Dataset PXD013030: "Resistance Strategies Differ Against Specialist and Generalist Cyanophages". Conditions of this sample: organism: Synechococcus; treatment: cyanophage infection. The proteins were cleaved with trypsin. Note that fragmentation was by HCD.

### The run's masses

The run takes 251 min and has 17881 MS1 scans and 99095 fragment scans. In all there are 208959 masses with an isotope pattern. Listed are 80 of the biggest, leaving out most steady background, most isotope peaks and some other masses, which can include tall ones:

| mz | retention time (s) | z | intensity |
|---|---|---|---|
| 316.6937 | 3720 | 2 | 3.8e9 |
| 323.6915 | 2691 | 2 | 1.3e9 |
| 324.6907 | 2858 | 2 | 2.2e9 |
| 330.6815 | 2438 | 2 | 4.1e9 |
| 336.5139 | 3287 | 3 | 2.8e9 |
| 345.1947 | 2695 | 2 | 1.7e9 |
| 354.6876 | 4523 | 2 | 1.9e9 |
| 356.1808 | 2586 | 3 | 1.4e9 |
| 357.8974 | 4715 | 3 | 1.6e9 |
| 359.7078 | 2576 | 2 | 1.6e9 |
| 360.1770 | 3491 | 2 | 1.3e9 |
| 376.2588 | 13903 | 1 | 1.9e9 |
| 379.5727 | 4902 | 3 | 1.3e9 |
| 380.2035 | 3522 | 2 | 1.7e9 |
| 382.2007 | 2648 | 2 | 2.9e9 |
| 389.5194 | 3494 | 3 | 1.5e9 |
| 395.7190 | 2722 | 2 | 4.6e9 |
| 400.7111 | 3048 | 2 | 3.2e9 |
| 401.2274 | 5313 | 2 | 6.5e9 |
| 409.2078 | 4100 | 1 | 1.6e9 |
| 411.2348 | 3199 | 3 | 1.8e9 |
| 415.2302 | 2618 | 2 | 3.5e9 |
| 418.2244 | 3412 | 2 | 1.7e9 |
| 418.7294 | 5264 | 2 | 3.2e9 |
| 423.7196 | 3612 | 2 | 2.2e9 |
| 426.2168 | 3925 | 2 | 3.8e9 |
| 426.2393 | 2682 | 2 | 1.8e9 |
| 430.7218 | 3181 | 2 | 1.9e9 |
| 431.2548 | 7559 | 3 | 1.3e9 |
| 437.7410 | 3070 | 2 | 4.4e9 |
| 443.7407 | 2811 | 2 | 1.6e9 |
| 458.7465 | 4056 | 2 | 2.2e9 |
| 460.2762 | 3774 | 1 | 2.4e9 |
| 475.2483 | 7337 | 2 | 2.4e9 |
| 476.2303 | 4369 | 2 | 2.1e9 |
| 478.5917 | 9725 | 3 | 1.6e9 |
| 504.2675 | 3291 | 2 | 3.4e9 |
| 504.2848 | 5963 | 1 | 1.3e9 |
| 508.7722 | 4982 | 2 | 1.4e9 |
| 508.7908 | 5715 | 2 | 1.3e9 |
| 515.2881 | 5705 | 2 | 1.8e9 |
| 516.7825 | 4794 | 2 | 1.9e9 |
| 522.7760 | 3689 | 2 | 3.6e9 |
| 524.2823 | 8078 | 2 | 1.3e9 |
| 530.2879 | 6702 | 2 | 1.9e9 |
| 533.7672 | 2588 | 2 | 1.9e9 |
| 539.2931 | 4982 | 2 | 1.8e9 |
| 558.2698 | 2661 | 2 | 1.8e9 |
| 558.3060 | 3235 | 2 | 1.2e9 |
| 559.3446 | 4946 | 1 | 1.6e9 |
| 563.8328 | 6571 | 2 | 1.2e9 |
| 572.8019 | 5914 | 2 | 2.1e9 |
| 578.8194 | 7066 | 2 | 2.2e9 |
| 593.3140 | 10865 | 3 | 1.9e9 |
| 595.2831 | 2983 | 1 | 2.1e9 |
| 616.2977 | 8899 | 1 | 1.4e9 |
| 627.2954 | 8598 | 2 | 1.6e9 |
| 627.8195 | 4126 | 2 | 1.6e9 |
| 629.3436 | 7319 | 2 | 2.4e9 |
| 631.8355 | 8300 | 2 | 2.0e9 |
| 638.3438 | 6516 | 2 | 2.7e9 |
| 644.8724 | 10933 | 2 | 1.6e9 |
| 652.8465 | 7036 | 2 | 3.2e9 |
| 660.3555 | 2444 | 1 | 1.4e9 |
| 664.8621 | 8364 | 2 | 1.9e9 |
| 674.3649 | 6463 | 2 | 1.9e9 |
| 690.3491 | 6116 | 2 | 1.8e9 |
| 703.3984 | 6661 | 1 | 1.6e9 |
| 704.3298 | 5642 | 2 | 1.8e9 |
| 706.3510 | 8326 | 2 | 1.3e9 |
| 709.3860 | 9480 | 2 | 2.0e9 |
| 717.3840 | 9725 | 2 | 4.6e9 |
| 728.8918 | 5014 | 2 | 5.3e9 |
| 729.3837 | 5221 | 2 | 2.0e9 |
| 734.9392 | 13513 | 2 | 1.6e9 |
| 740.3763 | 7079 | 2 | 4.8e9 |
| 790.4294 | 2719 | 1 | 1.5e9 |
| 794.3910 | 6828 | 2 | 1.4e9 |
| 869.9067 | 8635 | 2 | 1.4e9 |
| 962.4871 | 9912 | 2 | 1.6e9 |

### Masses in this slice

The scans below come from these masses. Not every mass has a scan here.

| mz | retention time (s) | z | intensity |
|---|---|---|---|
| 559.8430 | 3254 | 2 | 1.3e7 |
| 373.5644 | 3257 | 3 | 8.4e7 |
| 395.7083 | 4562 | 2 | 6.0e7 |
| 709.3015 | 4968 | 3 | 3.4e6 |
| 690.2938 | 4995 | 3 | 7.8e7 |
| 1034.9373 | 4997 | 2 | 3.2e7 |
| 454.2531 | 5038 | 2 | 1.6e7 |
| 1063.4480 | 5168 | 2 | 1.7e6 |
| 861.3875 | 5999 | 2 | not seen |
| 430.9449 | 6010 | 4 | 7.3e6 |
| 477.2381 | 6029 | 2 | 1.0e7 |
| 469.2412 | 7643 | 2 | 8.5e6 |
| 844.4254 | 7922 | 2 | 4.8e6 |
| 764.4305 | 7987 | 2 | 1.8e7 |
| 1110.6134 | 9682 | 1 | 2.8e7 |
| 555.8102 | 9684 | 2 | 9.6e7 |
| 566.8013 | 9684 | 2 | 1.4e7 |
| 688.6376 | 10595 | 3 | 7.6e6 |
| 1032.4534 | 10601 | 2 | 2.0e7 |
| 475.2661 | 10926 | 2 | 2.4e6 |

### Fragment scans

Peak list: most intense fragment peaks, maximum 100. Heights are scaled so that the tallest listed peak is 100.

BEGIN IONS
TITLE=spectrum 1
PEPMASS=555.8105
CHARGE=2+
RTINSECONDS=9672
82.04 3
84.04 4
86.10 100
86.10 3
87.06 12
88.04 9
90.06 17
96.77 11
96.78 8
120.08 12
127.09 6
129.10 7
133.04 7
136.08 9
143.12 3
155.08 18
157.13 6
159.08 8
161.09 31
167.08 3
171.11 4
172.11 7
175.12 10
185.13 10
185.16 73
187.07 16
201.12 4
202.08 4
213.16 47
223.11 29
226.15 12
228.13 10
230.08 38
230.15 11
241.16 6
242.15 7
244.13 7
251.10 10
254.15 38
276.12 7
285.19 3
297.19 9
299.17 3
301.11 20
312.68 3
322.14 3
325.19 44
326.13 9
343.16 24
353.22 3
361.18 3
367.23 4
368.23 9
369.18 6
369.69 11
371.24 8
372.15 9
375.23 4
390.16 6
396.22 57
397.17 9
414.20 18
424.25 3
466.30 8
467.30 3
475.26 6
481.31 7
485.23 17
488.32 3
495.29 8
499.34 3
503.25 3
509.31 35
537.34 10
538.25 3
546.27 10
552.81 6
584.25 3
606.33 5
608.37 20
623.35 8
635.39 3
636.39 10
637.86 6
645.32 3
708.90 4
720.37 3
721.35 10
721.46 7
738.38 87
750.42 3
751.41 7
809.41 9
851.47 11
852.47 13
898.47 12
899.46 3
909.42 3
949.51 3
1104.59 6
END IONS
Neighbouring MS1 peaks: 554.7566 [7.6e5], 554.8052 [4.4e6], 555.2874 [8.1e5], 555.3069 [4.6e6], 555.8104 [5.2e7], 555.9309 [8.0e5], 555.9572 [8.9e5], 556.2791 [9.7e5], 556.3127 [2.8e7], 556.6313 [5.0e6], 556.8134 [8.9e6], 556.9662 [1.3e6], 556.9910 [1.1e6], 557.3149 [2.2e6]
Leading candidate: VLPGVAALNDAA (99%)
Assigned peaks: 86.10 -> L/I immonium, 87.06 -> N immonium, 88.04 -> D immonium, 90.06 -> y1, 161.09 -> y2, 185.16 -> a2, 213.16 -> b2, 228.13 -> int. GVA, 242.15 -> int. VAA, 254.15 -> int. PGV, 276.12 -> y3, 299.17 -> int. ALN, 301.11 -> int. NDA, 325.19 -> int. PGVA, 343.16 -> int. LND, 367.23 -> b4, 372.15 -> y4-H2O, 390.16 -> y4, 396.22 -> int. PGVAA, 414.20 -> int. ALND, 466.30 -> b5, 485.23 -> y5-H2O, 503.25 -> y5, 509.31 -> int. PGVAAL, 537.34 -> b6, 608.37 -> b7, 645.32 -> y7, 721.46 -> b8, 898.47 -> y10

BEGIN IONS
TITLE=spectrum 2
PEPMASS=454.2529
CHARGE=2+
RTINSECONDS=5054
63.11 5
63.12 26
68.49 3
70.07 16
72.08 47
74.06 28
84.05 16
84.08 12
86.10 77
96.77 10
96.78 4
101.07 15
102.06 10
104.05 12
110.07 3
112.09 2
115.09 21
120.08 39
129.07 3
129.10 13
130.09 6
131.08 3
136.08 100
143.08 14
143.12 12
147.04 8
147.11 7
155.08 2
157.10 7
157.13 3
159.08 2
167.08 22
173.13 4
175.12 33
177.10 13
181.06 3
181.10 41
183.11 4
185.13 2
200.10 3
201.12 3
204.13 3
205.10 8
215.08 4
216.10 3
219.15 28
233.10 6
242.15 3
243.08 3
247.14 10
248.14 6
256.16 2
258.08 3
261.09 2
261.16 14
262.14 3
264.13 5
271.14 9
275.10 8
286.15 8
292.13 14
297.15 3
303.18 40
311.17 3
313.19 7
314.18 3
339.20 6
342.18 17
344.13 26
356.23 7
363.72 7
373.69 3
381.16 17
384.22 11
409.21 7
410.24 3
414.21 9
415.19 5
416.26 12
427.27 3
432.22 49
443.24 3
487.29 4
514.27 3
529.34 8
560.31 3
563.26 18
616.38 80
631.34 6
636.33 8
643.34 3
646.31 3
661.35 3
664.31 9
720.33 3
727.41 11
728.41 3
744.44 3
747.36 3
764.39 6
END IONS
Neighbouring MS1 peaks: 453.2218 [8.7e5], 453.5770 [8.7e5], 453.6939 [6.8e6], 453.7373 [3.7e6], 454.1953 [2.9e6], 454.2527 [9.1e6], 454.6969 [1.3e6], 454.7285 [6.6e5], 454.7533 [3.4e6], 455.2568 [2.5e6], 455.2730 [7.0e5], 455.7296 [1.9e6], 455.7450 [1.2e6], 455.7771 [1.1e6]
Leading candidate: YQSLIQR (99%)
Assigned peaks: 84.05 -> Q-NH3 immonium, 86.10 -> L/I immonium, 101.07 -> Q immonium, 112.09 -> R-NH3 immonium, 136.08 -> Y immonium, 175.12 -> y1, 264.13 -> a2, 275.10 -> b2-NH3, 286.15 -> y2-NH3, 292.13 -> b2, 303.18 -> y2, 363.72 -> y6-H2O²⁺, 416.26 -> y3, 529.34 -> y4, 616.38 -> y5, 727.41 -> y6-NH3, 744.44 -> y6

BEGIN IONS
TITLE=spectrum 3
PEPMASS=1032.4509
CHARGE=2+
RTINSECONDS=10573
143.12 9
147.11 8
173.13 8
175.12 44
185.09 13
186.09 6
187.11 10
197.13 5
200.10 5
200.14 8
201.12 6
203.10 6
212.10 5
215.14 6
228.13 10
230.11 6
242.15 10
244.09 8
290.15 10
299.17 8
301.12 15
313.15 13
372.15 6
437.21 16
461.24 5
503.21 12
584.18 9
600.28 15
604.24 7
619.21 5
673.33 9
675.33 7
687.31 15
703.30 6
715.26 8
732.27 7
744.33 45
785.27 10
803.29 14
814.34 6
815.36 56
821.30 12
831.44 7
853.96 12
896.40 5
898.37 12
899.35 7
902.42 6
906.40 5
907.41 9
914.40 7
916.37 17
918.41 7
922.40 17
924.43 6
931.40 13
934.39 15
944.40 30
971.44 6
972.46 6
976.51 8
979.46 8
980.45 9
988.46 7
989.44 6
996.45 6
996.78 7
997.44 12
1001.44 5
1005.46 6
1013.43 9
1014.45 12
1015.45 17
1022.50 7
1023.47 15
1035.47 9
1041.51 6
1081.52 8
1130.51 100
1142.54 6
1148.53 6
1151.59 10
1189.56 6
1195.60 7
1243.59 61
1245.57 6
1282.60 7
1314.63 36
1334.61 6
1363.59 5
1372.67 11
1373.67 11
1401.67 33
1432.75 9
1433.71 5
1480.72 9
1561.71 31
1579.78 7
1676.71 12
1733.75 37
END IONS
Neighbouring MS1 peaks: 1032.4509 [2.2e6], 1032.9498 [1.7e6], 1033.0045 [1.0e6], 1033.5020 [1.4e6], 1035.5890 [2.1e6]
Leading candidate: TTQGDC(+57.02)SALVSEAGSYFDR (99%)
Assigned peaks: 175.12 -> y1, 185.09 -> b2-H2O, 186.09 -> int. QG, 187.11 -> int. VS, 203.10 -> b2, 212.10 -> int. TQ-H2O, 230.11 -> int. TQ, 290.15 -> y2, 301.12 -> int. QGD, 313.15 -> b3-H2O, 437.21 -> y3, 503.21 -> b5, 600.28 -> y4, 687.31 -> y5, 744.33 -> y6, 803.29 -> b8-H2O, 815.36 -> y7, 821.30 -> b8, 916.37 -> b9-H2O, 922.40 -> y17-H2O²⁺, 931.40 -> y17²⁺, 934.39 -> b9, 944.40 -> y8, 1013.43 -> y9-H2O, 1015.45 -> b10-H2O, 1130.51 -> y10, 1243.59 -> y11, 1314.63 -> y12, 1401.67 -> y13, 1561.71 -> y14, 1676.71 -> y15, 1733.75 -> y16

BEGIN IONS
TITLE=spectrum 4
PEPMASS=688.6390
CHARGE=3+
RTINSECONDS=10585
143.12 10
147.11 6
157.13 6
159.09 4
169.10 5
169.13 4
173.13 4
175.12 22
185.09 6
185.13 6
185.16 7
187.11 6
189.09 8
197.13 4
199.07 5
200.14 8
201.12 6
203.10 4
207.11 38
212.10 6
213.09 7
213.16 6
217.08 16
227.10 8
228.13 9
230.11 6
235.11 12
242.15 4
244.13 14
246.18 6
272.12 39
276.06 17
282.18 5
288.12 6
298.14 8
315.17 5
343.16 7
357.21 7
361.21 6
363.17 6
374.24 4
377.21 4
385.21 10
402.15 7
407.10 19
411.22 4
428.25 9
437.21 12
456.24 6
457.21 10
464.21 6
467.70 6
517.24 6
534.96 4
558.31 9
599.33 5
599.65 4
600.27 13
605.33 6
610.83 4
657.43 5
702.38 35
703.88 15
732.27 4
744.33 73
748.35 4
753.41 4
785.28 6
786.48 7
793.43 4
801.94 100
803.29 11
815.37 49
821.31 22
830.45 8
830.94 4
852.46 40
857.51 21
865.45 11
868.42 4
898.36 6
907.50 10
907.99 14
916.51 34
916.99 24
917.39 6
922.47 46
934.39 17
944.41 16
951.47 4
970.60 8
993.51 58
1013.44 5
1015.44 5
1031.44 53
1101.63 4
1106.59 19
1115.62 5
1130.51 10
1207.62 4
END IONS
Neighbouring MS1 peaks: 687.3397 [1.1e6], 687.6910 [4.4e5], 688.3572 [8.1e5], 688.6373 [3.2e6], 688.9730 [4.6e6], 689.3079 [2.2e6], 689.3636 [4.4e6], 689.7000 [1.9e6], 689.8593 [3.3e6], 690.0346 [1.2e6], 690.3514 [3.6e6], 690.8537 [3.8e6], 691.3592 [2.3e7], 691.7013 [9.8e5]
The same neutral mass as scan 3, in a different charge state and at about the same time. The peaks in common include scan 3's b9, y1, y3, y4, y6, y7, y8 and y10.
Leading candidate: TTQGDC(+57.02)SALVSEAGSYFDR (99%)
Assigned peaks: 175.12 -> y1, 185.09 -> b2-H2O, 203.10 -> b2, 288.12 -> int. SEA, 437.21 -> y3, 600.27 -> y4, 744.33 -> y6, 803.29 -> b8-H2O, 815.37 -> y7, 821.31 -> b8, 934.39 -> b9, 944.41 -> y8, 1015.44 -> b10-H2O, 1031.44 -> y9, 1130.51 -> y10

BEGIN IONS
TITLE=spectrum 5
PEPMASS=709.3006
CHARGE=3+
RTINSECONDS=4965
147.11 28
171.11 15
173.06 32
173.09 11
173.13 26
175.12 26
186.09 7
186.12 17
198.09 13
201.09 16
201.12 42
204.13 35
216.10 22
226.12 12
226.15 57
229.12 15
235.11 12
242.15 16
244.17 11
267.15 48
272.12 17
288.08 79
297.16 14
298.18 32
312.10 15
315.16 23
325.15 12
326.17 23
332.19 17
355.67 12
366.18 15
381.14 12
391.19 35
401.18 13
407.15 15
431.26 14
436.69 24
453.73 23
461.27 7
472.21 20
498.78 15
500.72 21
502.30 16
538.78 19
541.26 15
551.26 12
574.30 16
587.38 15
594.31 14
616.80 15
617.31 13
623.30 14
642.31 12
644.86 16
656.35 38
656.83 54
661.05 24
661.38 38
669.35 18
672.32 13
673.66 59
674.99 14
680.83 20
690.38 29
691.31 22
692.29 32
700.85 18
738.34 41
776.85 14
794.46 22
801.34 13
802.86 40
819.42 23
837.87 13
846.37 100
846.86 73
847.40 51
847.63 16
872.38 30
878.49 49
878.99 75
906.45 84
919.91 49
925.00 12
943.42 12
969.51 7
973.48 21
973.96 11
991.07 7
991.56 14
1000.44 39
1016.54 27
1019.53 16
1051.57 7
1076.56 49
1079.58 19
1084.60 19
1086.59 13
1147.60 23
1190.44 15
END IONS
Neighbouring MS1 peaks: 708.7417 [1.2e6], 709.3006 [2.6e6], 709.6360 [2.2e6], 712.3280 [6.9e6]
Leading candidate: unidentified

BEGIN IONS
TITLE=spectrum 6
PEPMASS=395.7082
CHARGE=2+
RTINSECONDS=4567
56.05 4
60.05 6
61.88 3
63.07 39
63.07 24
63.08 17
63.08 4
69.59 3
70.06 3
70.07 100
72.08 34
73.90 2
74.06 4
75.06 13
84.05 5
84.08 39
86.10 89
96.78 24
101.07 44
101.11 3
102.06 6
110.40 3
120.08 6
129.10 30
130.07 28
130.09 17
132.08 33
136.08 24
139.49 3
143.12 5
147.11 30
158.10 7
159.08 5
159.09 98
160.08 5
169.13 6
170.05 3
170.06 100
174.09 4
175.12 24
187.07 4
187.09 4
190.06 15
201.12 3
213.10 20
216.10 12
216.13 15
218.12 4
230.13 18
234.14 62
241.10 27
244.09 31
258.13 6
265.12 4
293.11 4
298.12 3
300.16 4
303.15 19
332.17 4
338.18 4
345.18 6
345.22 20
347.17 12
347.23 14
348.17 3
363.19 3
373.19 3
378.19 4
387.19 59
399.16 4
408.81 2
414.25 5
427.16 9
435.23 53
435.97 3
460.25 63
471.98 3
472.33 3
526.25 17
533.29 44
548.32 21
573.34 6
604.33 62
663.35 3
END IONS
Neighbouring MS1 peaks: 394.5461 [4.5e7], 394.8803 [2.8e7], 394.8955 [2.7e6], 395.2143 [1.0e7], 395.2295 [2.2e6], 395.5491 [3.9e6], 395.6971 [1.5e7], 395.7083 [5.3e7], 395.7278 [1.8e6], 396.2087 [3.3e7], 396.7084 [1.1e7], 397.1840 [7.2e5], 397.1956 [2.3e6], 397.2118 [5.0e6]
Leading candidate: WAGELSK (98%)
Assigned peaks: 60.05 -> S immonium, 84.05 -> E-H2O immonium, 84.08 -> K-NH3 immonium, 86.10 -> L/I immonium, 101.11 -> K immonium, 102.06 -> E immonium, 129.10 -> y1-H2O, 130.09 -> y1-NH3, 147.11 -> y1, 159.09 -> W immonium, 216.13 -> y2-H2O, 230.13 -> a2, 234.14 -> y2, 300.16 -> int. GEL, 347.23 -> y3, 387.19 -> precursor-NH3²⁺, 533.29 -> y5, 604.33 -> y6

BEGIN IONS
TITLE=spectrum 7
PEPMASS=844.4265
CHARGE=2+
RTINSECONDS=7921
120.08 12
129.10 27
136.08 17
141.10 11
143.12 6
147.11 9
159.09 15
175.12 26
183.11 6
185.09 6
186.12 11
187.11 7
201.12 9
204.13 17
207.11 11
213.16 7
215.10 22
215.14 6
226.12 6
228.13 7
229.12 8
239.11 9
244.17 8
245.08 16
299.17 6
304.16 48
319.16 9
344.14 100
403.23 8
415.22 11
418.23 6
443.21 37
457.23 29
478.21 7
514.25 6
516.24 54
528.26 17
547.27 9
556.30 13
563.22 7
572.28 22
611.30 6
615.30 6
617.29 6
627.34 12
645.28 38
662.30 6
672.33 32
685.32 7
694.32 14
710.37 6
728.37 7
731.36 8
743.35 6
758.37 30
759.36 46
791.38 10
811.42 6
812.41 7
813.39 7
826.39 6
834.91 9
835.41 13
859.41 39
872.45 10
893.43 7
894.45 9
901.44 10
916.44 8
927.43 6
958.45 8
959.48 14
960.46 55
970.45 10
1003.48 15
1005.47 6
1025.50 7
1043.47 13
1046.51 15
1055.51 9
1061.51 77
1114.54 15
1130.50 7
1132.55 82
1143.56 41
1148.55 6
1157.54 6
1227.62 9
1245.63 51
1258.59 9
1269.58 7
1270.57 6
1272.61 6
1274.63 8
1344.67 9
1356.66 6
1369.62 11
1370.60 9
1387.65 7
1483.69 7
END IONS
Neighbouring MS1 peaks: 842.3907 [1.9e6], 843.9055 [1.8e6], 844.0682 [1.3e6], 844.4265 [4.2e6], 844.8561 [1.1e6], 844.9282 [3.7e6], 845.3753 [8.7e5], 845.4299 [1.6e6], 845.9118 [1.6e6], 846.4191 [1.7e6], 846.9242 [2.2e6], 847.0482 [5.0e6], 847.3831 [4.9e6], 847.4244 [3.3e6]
Leading candidate: VDEVLATTTIEPDER (99%)
Assigned peaks: 175.12 -> y1, 187.11 -> a2, 201.12 -> int. EV-CO, 213.16 -> int. VL, 215.10 -> b2, 215.14 -> int. TI, 229.12 -> int. EV, 245.08 -> int. DE, 304.16 -> y2, 344.14 -> b3, 443.21 -> b4, 457.23 -> int. DEVL, 516.24 -> y4, 556.30 -> b5, 645.28 -> y5, 710.37 -> b7-H2O, 728.37 -> y13-H2O²⁺, 758.37 -> y6, 811.42 -> b8-H2O, 835.41 -> precursor-H2O²⁺, 859.41 -> y7, 960.46 -> y8, 1061.51 -> y9, 1114.54 -> y10-H2O, 1132.55 -> y10, 1227.62 -> y11-H2O, 1245.63 -> y11

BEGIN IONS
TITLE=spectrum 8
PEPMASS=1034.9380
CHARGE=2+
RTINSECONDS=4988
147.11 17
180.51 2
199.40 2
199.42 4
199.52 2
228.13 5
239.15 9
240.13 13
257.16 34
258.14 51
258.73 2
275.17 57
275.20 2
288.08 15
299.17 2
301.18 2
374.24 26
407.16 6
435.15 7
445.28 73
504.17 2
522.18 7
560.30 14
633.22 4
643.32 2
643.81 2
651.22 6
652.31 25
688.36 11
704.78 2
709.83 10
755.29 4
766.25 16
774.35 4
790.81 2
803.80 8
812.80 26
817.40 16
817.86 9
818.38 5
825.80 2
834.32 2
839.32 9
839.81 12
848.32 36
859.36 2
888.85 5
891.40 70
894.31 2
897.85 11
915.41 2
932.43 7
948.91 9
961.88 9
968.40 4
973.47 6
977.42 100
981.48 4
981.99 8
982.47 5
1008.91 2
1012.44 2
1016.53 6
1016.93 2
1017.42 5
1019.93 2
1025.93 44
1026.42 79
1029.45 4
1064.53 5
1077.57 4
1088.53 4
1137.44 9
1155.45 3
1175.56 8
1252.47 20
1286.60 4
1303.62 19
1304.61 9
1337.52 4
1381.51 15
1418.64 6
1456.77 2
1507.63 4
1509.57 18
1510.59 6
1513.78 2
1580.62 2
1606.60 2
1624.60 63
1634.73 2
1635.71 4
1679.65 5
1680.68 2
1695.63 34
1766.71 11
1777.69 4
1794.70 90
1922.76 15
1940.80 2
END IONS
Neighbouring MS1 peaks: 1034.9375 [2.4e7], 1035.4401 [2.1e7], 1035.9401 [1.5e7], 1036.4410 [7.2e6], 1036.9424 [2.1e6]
Leading candidate: DGDFSEDQSRDEQDAVQK (99%)
Assigned peaks: 147.11 -> y1, 228.13 -> int. VQ, 257.16 -> y2-H2O, 258.14 -> y2-NH3, 275.17 -> y2, 288.08 -> b3, 299.17 -> int. AVQ, 374.24 -> y3, 407.16 -> a4, 435.15 -> b4, 445.28 -> y4, 504.17 -> b5-H2O, 522.18 -> b5, 560.30 -> y5, 633.22 -> b6-H2O, 643.32 -> y11-H2O²⁺, 651.22 -> b6, 652.31 -> y11²⁺, 688.36 -> y6, 709.83 -> y12²⁺, 755.29 -> b13²⁺, 766.25 -> b7, 774.35 -> y13²⁺, 803.80 -> b14-H2O²⁺, 812.80 -> b14²⁺, 817.40 -> y7, 817.86 -> y14²⁺, 839.32 -> b15-H2O²⁺, 839.81 -> b15-NH3²⁺, 848.32 -> b15²⁺, 888.85 -> b16-H2O²⁺, 891.40 -> y15²⁺, 894.31 -> b8, 897.85 -> b16²⁺, 915.41 -> y8-NH3, 932.43 -> y8, 948.91 -> y16²⁺, 961.88 -> b17²⁺, 977.42 -> y17²⁺, 1025.93 -> precursor-H2O²⁺, 1026.42 -> precursor-NH3²⁺, 1088.53 -> y9, 1137.44 -> b10, 1175.56 -> y10, 1252.47 -> b11, 1286.60 -> y11-NH3, 1303.62 -> y11, 1381.51 -> b12, 1418.64 -> y12, 1509.57 -> b13, 1606.60 -> b14-H2O, 1624.60 -> b14, 1634.73 -> y14, 1695.63 -> b15, 1766.71 -> a16, 1777.69 -> b16-NH3, 1794.70 -> b16, 1922.76 -> b17

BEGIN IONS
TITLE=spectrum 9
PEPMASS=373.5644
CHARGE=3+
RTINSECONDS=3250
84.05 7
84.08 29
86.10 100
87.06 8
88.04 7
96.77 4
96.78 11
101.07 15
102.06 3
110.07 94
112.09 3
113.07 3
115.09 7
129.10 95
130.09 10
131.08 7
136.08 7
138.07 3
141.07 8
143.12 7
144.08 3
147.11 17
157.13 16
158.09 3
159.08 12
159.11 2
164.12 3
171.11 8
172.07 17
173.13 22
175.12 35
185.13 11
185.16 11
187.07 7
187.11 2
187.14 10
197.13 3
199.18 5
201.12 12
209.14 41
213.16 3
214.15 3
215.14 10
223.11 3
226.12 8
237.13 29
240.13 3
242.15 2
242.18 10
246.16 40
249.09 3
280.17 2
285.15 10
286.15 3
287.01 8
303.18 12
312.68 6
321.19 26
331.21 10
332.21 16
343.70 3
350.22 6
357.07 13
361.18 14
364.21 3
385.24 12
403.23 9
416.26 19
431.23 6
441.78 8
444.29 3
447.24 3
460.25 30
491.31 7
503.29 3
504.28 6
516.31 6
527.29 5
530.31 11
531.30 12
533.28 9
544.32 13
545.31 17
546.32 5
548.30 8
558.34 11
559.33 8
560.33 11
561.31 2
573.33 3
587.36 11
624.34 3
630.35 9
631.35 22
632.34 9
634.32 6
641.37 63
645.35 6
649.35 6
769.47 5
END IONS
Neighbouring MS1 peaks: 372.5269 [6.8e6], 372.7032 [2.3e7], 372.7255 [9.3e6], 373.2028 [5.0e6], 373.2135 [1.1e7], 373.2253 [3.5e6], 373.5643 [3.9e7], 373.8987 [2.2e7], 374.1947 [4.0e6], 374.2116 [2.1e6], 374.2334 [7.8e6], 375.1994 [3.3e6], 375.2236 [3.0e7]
Leading candidate: HVLKPQLQR (99%)
Assigned peaks: 84.05 -> Q-NH3 immonium, 84.08 -> K-NH3 immonium, 86.10 -> L/I immonium, 101.07 -> Q immonium, 110.07 -> H immonium, 112.09 -> R-NH3 immonium, 158.09 -> y1-NH3, 175.12 -> y1, 185.16 -> int. VL-CO, 209.14 -> a2, 213.16 -> int. VL, 214.15 -> int. QL-CO, 226.12 -> int. PQ, 237.13 -> b2, 242.15 -> int. QL, 242.18 -> int. LK, 286.15 -> y2-NH3, 303.18 -> y2, 312.68 -> y5-NH3²⁺, 321.19 -> y5²⁺, 332.21 -> b3-H2O, 343.70 -> b6-NH3²⁺, 350.22 -> b3, 385.24 -> y6²⁺, 416.26 -> y3, 441.78 -> y7²⁺, 491.31 -> y8²⁺, 527.29 -> y4-NH3, 544.32 -> y4, 558.34 -> b5-NH3, 624.34 -> y5-NH3, 641.37 -> y5, 769.47 -> y6

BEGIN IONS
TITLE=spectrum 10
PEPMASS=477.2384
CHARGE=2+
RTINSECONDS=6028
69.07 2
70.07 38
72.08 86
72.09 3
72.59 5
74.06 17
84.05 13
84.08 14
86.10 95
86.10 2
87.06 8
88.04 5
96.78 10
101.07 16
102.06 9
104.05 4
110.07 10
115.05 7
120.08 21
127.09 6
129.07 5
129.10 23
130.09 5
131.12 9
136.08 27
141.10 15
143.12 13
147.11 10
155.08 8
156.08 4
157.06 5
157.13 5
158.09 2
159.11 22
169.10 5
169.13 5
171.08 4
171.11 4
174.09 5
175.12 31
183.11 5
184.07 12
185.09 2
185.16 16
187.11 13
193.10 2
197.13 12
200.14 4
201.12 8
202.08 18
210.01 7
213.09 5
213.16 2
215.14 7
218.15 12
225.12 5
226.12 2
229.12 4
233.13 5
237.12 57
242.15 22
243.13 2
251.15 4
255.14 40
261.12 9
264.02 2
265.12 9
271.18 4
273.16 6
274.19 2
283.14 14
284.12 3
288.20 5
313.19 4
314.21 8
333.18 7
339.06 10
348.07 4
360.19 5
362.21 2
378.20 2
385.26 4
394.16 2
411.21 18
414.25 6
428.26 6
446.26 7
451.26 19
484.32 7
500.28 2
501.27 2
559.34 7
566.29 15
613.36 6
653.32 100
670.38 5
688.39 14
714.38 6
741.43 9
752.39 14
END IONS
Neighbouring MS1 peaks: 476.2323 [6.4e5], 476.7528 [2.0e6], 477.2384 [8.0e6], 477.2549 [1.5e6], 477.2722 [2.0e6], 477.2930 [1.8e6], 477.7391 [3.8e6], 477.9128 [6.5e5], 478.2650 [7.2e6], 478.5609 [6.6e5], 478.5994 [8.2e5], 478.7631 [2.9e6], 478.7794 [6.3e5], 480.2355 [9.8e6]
Leading candidate: GGSVSDYIR (99%)
Assigned peaks: 72.08 -> V immonium, 86.10 -> L/I immonium, 87.06 -> a2, 88.04 -> D immonium, 115.05 -> b2, 136.08 -> Y immonium, 158.09 -> y1-NH3, 159.11 -> int. SV-CO, 169.10 -> int. SV-H2O, 174.09 -> a3, 175.12 -> y1, 184.07 -> b3-H2O, 187.11 -> int. SV, 202.08 -> b3, 271.18 -> y2-NH3, 283.14 -> b4-H2O, 288.20 -> y2, 411.21 -> y7-H2O²⁺, 451.26 -> y3, 566.29 -> y4, 653.32 -> y5, 752.39 -> y6

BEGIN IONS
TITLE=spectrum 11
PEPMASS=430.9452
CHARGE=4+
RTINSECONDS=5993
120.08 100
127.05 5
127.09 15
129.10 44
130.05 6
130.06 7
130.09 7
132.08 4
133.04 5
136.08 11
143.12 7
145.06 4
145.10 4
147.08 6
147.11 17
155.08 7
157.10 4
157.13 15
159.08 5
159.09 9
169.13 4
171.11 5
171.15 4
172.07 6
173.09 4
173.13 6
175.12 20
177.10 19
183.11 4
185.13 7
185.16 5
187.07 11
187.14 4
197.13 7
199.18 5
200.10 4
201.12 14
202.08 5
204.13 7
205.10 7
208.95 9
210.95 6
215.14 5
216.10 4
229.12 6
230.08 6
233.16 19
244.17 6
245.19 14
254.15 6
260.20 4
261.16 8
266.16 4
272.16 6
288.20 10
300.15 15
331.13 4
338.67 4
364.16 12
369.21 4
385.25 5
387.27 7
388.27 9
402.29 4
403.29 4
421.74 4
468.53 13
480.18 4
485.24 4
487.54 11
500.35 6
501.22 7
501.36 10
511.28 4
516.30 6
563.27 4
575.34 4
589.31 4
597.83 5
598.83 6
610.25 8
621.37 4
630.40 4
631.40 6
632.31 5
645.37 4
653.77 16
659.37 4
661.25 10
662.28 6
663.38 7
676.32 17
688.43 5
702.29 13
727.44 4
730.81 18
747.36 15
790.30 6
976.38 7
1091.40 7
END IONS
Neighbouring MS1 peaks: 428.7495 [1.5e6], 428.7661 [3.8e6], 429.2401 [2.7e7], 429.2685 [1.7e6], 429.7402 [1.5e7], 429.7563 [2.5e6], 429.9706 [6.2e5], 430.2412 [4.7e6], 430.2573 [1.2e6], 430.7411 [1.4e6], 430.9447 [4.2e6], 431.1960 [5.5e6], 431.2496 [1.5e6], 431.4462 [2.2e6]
Leading candidate: IFGPSKDWEC(+57.02)HC(+57.02)GK (99%)
Assigned peaks: 120.08 -> F immonium, 129.10 -> y1-H2O, 130.09 -> y1-NH3, 133.04 -> C(cam) immonium, 147.11 -> y1, 159.09 -> W immonium, 204.13 -> y2, 233.16 -> a2, 261.16 -> b2, 331.13 -> y5²⁺, 364.16 -> y3, 468.53 -> y11³⁺, 480.18 -> y7-NH3²⁺, 487.54 -> y12³⁺, 501.22 -> y4, 610.25 -> y9²⁺, 653.77 -> y10²⁺, 661.25 -> y5, 702.29 -> y11²⁺, 730.81 -> y12²⁺, 790.30 -> y6, 976.38 -> y7, 1091.40 -> y8

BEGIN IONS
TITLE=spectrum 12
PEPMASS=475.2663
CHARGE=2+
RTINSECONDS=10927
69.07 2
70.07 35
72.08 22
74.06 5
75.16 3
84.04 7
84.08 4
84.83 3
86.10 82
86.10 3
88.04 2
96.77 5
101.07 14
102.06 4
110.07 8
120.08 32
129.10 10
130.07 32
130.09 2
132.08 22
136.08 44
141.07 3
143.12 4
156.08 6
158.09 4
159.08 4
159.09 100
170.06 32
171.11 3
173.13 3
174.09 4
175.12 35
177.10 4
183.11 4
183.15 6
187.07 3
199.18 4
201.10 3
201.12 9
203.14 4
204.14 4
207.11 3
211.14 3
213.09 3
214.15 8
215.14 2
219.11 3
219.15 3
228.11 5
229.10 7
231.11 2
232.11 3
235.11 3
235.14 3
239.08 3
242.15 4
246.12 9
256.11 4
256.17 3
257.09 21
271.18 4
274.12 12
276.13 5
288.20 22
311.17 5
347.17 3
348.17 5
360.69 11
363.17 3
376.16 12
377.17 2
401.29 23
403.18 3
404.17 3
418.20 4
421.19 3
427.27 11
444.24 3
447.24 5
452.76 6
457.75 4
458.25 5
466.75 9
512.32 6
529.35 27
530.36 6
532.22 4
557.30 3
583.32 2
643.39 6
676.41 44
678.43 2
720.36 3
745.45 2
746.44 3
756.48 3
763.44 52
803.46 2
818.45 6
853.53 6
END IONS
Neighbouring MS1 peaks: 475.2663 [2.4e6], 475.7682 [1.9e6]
Leading candidate: WSFQLLR (99%)
Assigned peaks: 84.04 -> Q-NH3 immonium, 86.10 -> L/I immonium, 101.07 -> Q immonium, 120.08 -> F immonium, 158.09 -> y1-NH3, 159.09 -> W immonium, 175.12 -> y1, 207.11 -> int. SF-CO, 214.15 -> int. QL-CO, 235.11 -> int. SF, 242.15 -> int. QL, 246.12 -> a2, 256.11 -> b2-H2O, 271.18 -> y2-NH3, 274.12 -> b2, 276.13 -> int. FQ, 288.20 -> y2, 401.29 -> y3, 403.18 -> b3-H2O, 466.75 -> precursor-NH3²⁺, 512.32 -> y4-NH3, 529.35 -> y4, 532.22 -> b4-NH3, 676.41 -> y5, 763.44 -> y6

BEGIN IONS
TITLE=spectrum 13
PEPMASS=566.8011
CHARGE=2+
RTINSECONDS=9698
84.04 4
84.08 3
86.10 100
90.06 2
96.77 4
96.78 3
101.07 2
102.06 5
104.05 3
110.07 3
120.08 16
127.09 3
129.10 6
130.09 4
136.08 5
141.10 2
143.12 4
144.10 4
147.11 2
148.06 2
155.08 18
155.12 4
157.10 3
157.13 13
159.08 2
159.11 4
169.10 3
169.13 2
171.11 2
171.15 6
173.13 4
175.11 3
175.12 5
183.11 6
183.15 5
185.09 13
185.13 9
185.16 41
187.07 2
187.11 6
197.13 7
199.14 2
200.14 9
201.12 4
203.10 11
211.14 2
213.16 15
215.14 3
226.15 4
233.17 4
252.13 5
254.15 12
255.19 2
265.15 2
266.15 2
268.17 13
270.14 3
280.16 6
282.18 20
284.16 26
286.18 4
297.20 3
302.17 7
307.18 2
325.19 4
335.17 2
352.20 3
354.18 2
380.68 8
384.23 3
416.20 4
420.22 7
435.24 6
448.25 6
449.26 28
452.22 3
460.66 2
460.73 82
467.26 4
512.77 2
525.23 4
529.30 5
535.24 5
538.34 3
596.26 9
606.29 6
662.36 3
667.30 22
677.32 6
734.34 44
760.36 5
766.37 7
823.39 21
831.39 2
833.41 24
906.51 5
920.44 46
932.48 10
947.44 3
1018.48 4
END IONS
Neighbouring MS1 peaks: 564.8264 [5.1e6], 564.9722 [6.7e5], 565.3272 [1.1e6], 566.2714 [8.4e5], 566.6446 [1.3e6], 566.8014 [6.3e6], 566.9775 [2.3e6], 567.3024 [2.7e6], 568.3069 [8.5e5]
Against scan 1, the neutral mass is about 21.98 Da heavier. The peaks in common include scan 1's b2 and y1. Shifted by that mass: that scan's y5 to 525.23, y7 to 667.30, y10 to 920.44.
Leading candidate: VLPGVAALNDAA + a sodium ion in place of a proton (+21.982 Da) (site open) (90%)
Assigned peaks: 86.10 -> L/I immonium, 90.06 -> y1, 185.16 -> a2, 213.16 -> b2, 254.15 -> int. PGV, 268.17 -> int. LPG, 325.19 -> int. PGVA, 525.23 -> y5, 596.26 -> y6, 667.30 -> y7, 766.37 -> y8, 823.39 -> y9, 920.44 -> y10

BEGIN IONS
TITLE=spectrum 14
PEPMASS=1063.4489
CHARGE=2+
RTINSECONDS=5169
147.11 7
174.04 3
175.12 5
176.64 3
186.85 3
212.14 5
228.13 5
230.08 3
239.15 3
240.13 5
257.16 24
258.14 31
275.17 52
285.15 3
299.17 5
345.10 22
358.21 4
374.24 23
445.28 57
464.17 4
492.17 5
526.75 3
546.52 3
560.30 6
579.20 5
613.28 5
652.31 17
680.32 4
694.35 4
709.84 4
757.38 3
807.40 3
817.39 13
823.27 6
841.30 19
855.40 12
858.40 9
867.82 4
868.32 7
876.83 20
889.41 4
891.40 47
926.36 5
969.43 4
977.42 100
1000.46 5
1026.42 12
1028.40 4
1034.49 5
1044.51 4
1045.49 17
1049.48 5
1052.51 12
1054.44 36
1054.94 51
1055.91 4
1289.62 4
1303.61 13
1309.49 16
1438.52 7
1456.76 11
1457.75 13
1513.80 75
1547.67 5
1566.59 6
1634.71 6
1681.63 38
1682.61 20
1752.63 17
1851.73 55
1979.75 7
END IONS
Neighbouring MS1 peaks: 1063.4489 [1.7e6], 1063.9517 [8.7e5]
Compared with scan 8, this peptide measures about 57.02 Da heavier. The peaks in common include scan 8's y5, y7, y11, y11²⁺, y12²⁺, y14, y15²⁺ and y17²⁺. Shifted by that mass: scan 8's b3 to 345.10, b4 to 492.17, b5 to 579.20, b7 to 823.27, b11 to 1309.49.
Leading candidate: (+57.02)-DGDFSEDQSRDEQDAVQK (65%) or D(+57.02)GDFSEDQSRDEQDAVQK (20%)
Assigned peaks under the best match: 147.11 -> y1, 228.13 -> int. VQ, 230.08 -> b2, 257.16 -> y2-H2O, 258.14 -> y2-NH3, 275.17 -> y2, 299.17 -> int. AVQ, 345.10 -> b3, 374.24 -> y3, 445.28 -> y4, 492.17 -> b4, 560.30 -> y5, 579.20 -> b5, 652.31 -> y11²⁺, 709.84 -> y12²⁺, 817.39 -> y7, 823.27 -> b7, 841.30 -> b14²⁺, 867.82 -> b15-H2O²⁺, 868.32 -> b15-NH3²⁺, 876.83 -> b15²⁺, 891.40 -> y15²⁺, 926.36 -> b16²⁺, 977.42 -> y17²⁺, 1054.44 -> precursor-H2O²⁺, 1054.94 -> precursor-NH3²⁺, 1303.61 -> y11, 1309.49 -> b11, 1438.52 -> b12, 1547.67 -> y13, 1566.59 -> b13, 1634.71 -> y14, 1681.63 -> b14, 1752.63 -> b15, 1851.73 -> b16, 1979.75 -> b17

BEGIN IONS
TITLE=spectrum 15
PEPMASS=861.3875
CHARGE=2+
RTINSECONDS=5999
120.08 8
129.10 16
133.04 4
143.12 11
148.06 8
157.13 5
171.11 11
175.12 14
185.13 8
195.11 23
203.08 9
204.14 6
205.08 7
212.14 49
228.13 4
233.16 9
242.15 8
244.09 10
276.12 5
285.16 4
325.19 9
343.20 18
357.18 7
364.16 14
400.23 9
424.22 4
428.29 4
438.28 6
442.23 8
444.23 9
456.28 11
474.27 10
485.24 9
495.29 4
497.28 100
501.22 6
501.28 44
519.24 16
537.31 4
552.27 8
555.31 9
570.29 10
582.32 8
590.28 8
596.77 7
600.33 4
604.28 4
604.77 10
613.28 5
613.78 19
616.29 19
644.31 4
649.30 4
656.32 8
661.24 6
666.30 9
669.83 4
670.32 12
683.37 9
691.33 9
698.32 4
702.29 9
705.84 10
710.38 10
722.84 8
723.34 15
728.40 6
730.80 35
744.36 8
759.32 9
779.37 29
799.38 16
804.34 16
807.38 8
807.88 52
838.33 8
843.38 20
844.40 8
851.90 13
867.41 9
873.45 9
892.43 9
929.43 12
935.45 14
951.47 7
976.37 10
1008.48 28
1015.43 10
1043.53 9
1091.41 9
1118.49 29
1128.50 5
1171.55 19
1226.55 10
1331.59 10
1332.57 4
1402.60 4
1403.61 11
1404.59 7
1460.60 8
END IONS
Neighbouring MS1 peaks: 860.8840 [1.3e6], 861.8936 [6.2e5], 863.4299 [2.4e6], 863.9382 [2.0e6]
Leading candidate: IFGPSKDWEC(+57.02)HC(+57.02)GK via the M+1 peak (90%)
Assigned peaks: 120.08 -> F immonium, 129.10 -> y1-H2O, 133.04 -> C(cam) immonium, 204.14 -> y2, 233.16 -> a2, 364.16 -> y3, 501.22 -> y4, 661.24 -> y5, 702.29 -> y11²⁺, 730.80 -> y12²⁺, 759.32 -> b12²⁺, 804.34 -> y13²⁺, 976.37 -> y7, 1091.41 -> y8, 1403.61 -> y11, 1460.60 -> y12

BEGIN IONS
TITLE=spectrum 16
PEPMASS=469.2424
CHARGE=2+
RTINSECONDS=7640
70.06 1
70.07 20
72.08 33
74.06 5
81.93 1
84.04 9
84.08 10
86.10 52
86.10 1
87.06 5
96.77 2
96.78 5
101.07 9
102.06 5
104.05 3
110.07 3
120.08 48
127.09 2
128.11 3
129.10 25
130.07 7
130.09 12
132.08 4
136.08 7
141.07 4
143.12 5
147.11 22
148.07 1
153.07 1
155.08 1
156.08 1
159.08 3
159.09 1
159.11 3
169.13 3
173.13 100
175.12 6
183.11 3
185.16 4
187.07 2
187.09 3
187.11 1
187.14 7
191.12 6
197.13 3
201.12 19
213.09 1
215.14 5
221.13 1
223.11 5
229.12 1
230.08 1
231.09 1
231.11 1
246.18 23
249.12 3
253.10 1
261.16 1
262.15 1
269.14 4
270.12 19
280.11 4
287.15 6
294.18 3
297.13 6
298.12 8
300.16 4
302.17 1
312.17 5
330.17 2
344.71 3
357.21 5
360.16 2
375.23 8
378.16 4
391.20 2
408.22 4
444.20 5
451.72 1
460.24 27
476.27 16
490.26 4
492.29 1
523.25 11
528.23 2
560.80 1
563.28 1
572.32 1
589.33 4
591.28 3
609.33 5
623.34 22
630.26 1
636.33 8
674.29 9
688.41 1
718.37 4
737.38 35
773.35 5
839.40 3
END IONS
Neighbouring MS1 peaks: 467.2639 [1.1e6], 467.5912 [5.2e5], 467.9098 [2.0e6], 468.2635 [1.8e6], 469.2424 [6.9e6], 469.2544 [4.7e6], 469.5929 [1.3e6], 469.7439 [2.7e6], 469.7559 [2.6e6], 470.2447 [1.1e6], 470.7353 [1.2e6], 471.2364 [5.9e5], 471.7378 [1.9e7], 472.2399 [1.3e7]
Leading candidate: QWFTEVK (85%)
Assigned peaks: 72.08 -> V immonium, 74.06 -> T immonium, 84.04 -> E-H2O immonium, 84.08 -> K-NH3 immonium, 101.07 -> a1, 102.06 -> E immonium, 120.08 -> F immonium, 129.10 -> y1-H2O, 130.09 -> y1-NH3, 147.11 -> y1, 159.09 -> W immonium, 246.18 -> y2, 287.15 -> a2, 297.13 -> b2-H2O, 298.12 -> b2-NH3, 312.17 -> y5²⁺, 330.17 -> int. TEV, 357.21 -> y3-H2O, 360.16 -> int. FTE-H2O, 375.23 -> y3, 378.16 -> int. FTE, 444.20 -> b3-H2O, 460.24 -> precursor-H2O²⁺, 476.27 -> y4, 623.34 -> y5, 674.29 -> b5-H2O

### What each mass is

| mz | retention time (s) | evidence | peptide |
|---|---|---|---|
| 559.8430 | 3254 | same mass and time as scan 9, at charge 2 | HVLKPQLQR |
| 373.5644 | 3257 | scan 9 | HVLKPQLQR |
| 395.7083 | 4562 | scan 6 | WAGELSK |
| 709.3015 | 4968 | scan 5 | not assigned |
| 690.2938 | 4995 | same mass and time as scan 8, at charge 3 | DGDFSEDQSRDEQDAVQK |
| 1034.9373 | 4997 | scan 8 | DGDFSEDQSRDEQDAVQK |
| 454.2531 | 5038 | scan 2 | YQSLIQR |
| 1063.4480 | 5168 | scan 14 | (+57.02)-DGDFSEDQSRDEQDAVQK (site uncertain) |
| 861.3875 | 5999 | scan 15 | IFGPSKDWEC(+57.02)HC(+57.02)GK via the M+1 peak |
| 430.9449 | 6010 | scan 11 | IFGPSKDWEC(+57.02)HC(+57.02)GK |
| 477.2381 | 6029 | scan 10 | GGSVSDYIR |
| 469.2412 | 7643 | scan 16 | QWFTEVK |
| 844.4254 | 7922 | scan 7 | VDEVLATTTIEPDER |
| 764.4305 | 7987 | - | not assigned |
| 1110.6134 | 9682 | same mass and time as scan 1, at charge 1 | VLPGVAALNDAA |
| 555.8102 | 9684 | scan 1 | VLPGVAALNDAA |
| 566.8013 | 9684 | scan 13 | VLPGVAALNDAA plus a sodium ion in place of a proton (+21.982 Da), site not determined |
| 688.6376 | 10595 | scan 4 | TTQGDC(+57.02)SALVSEAGSYFDR |
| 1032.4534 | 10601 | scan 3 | TTQGDC(+57.02)SALVSEAGSYFDR |
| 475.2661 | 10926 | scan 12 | WSFQLLR |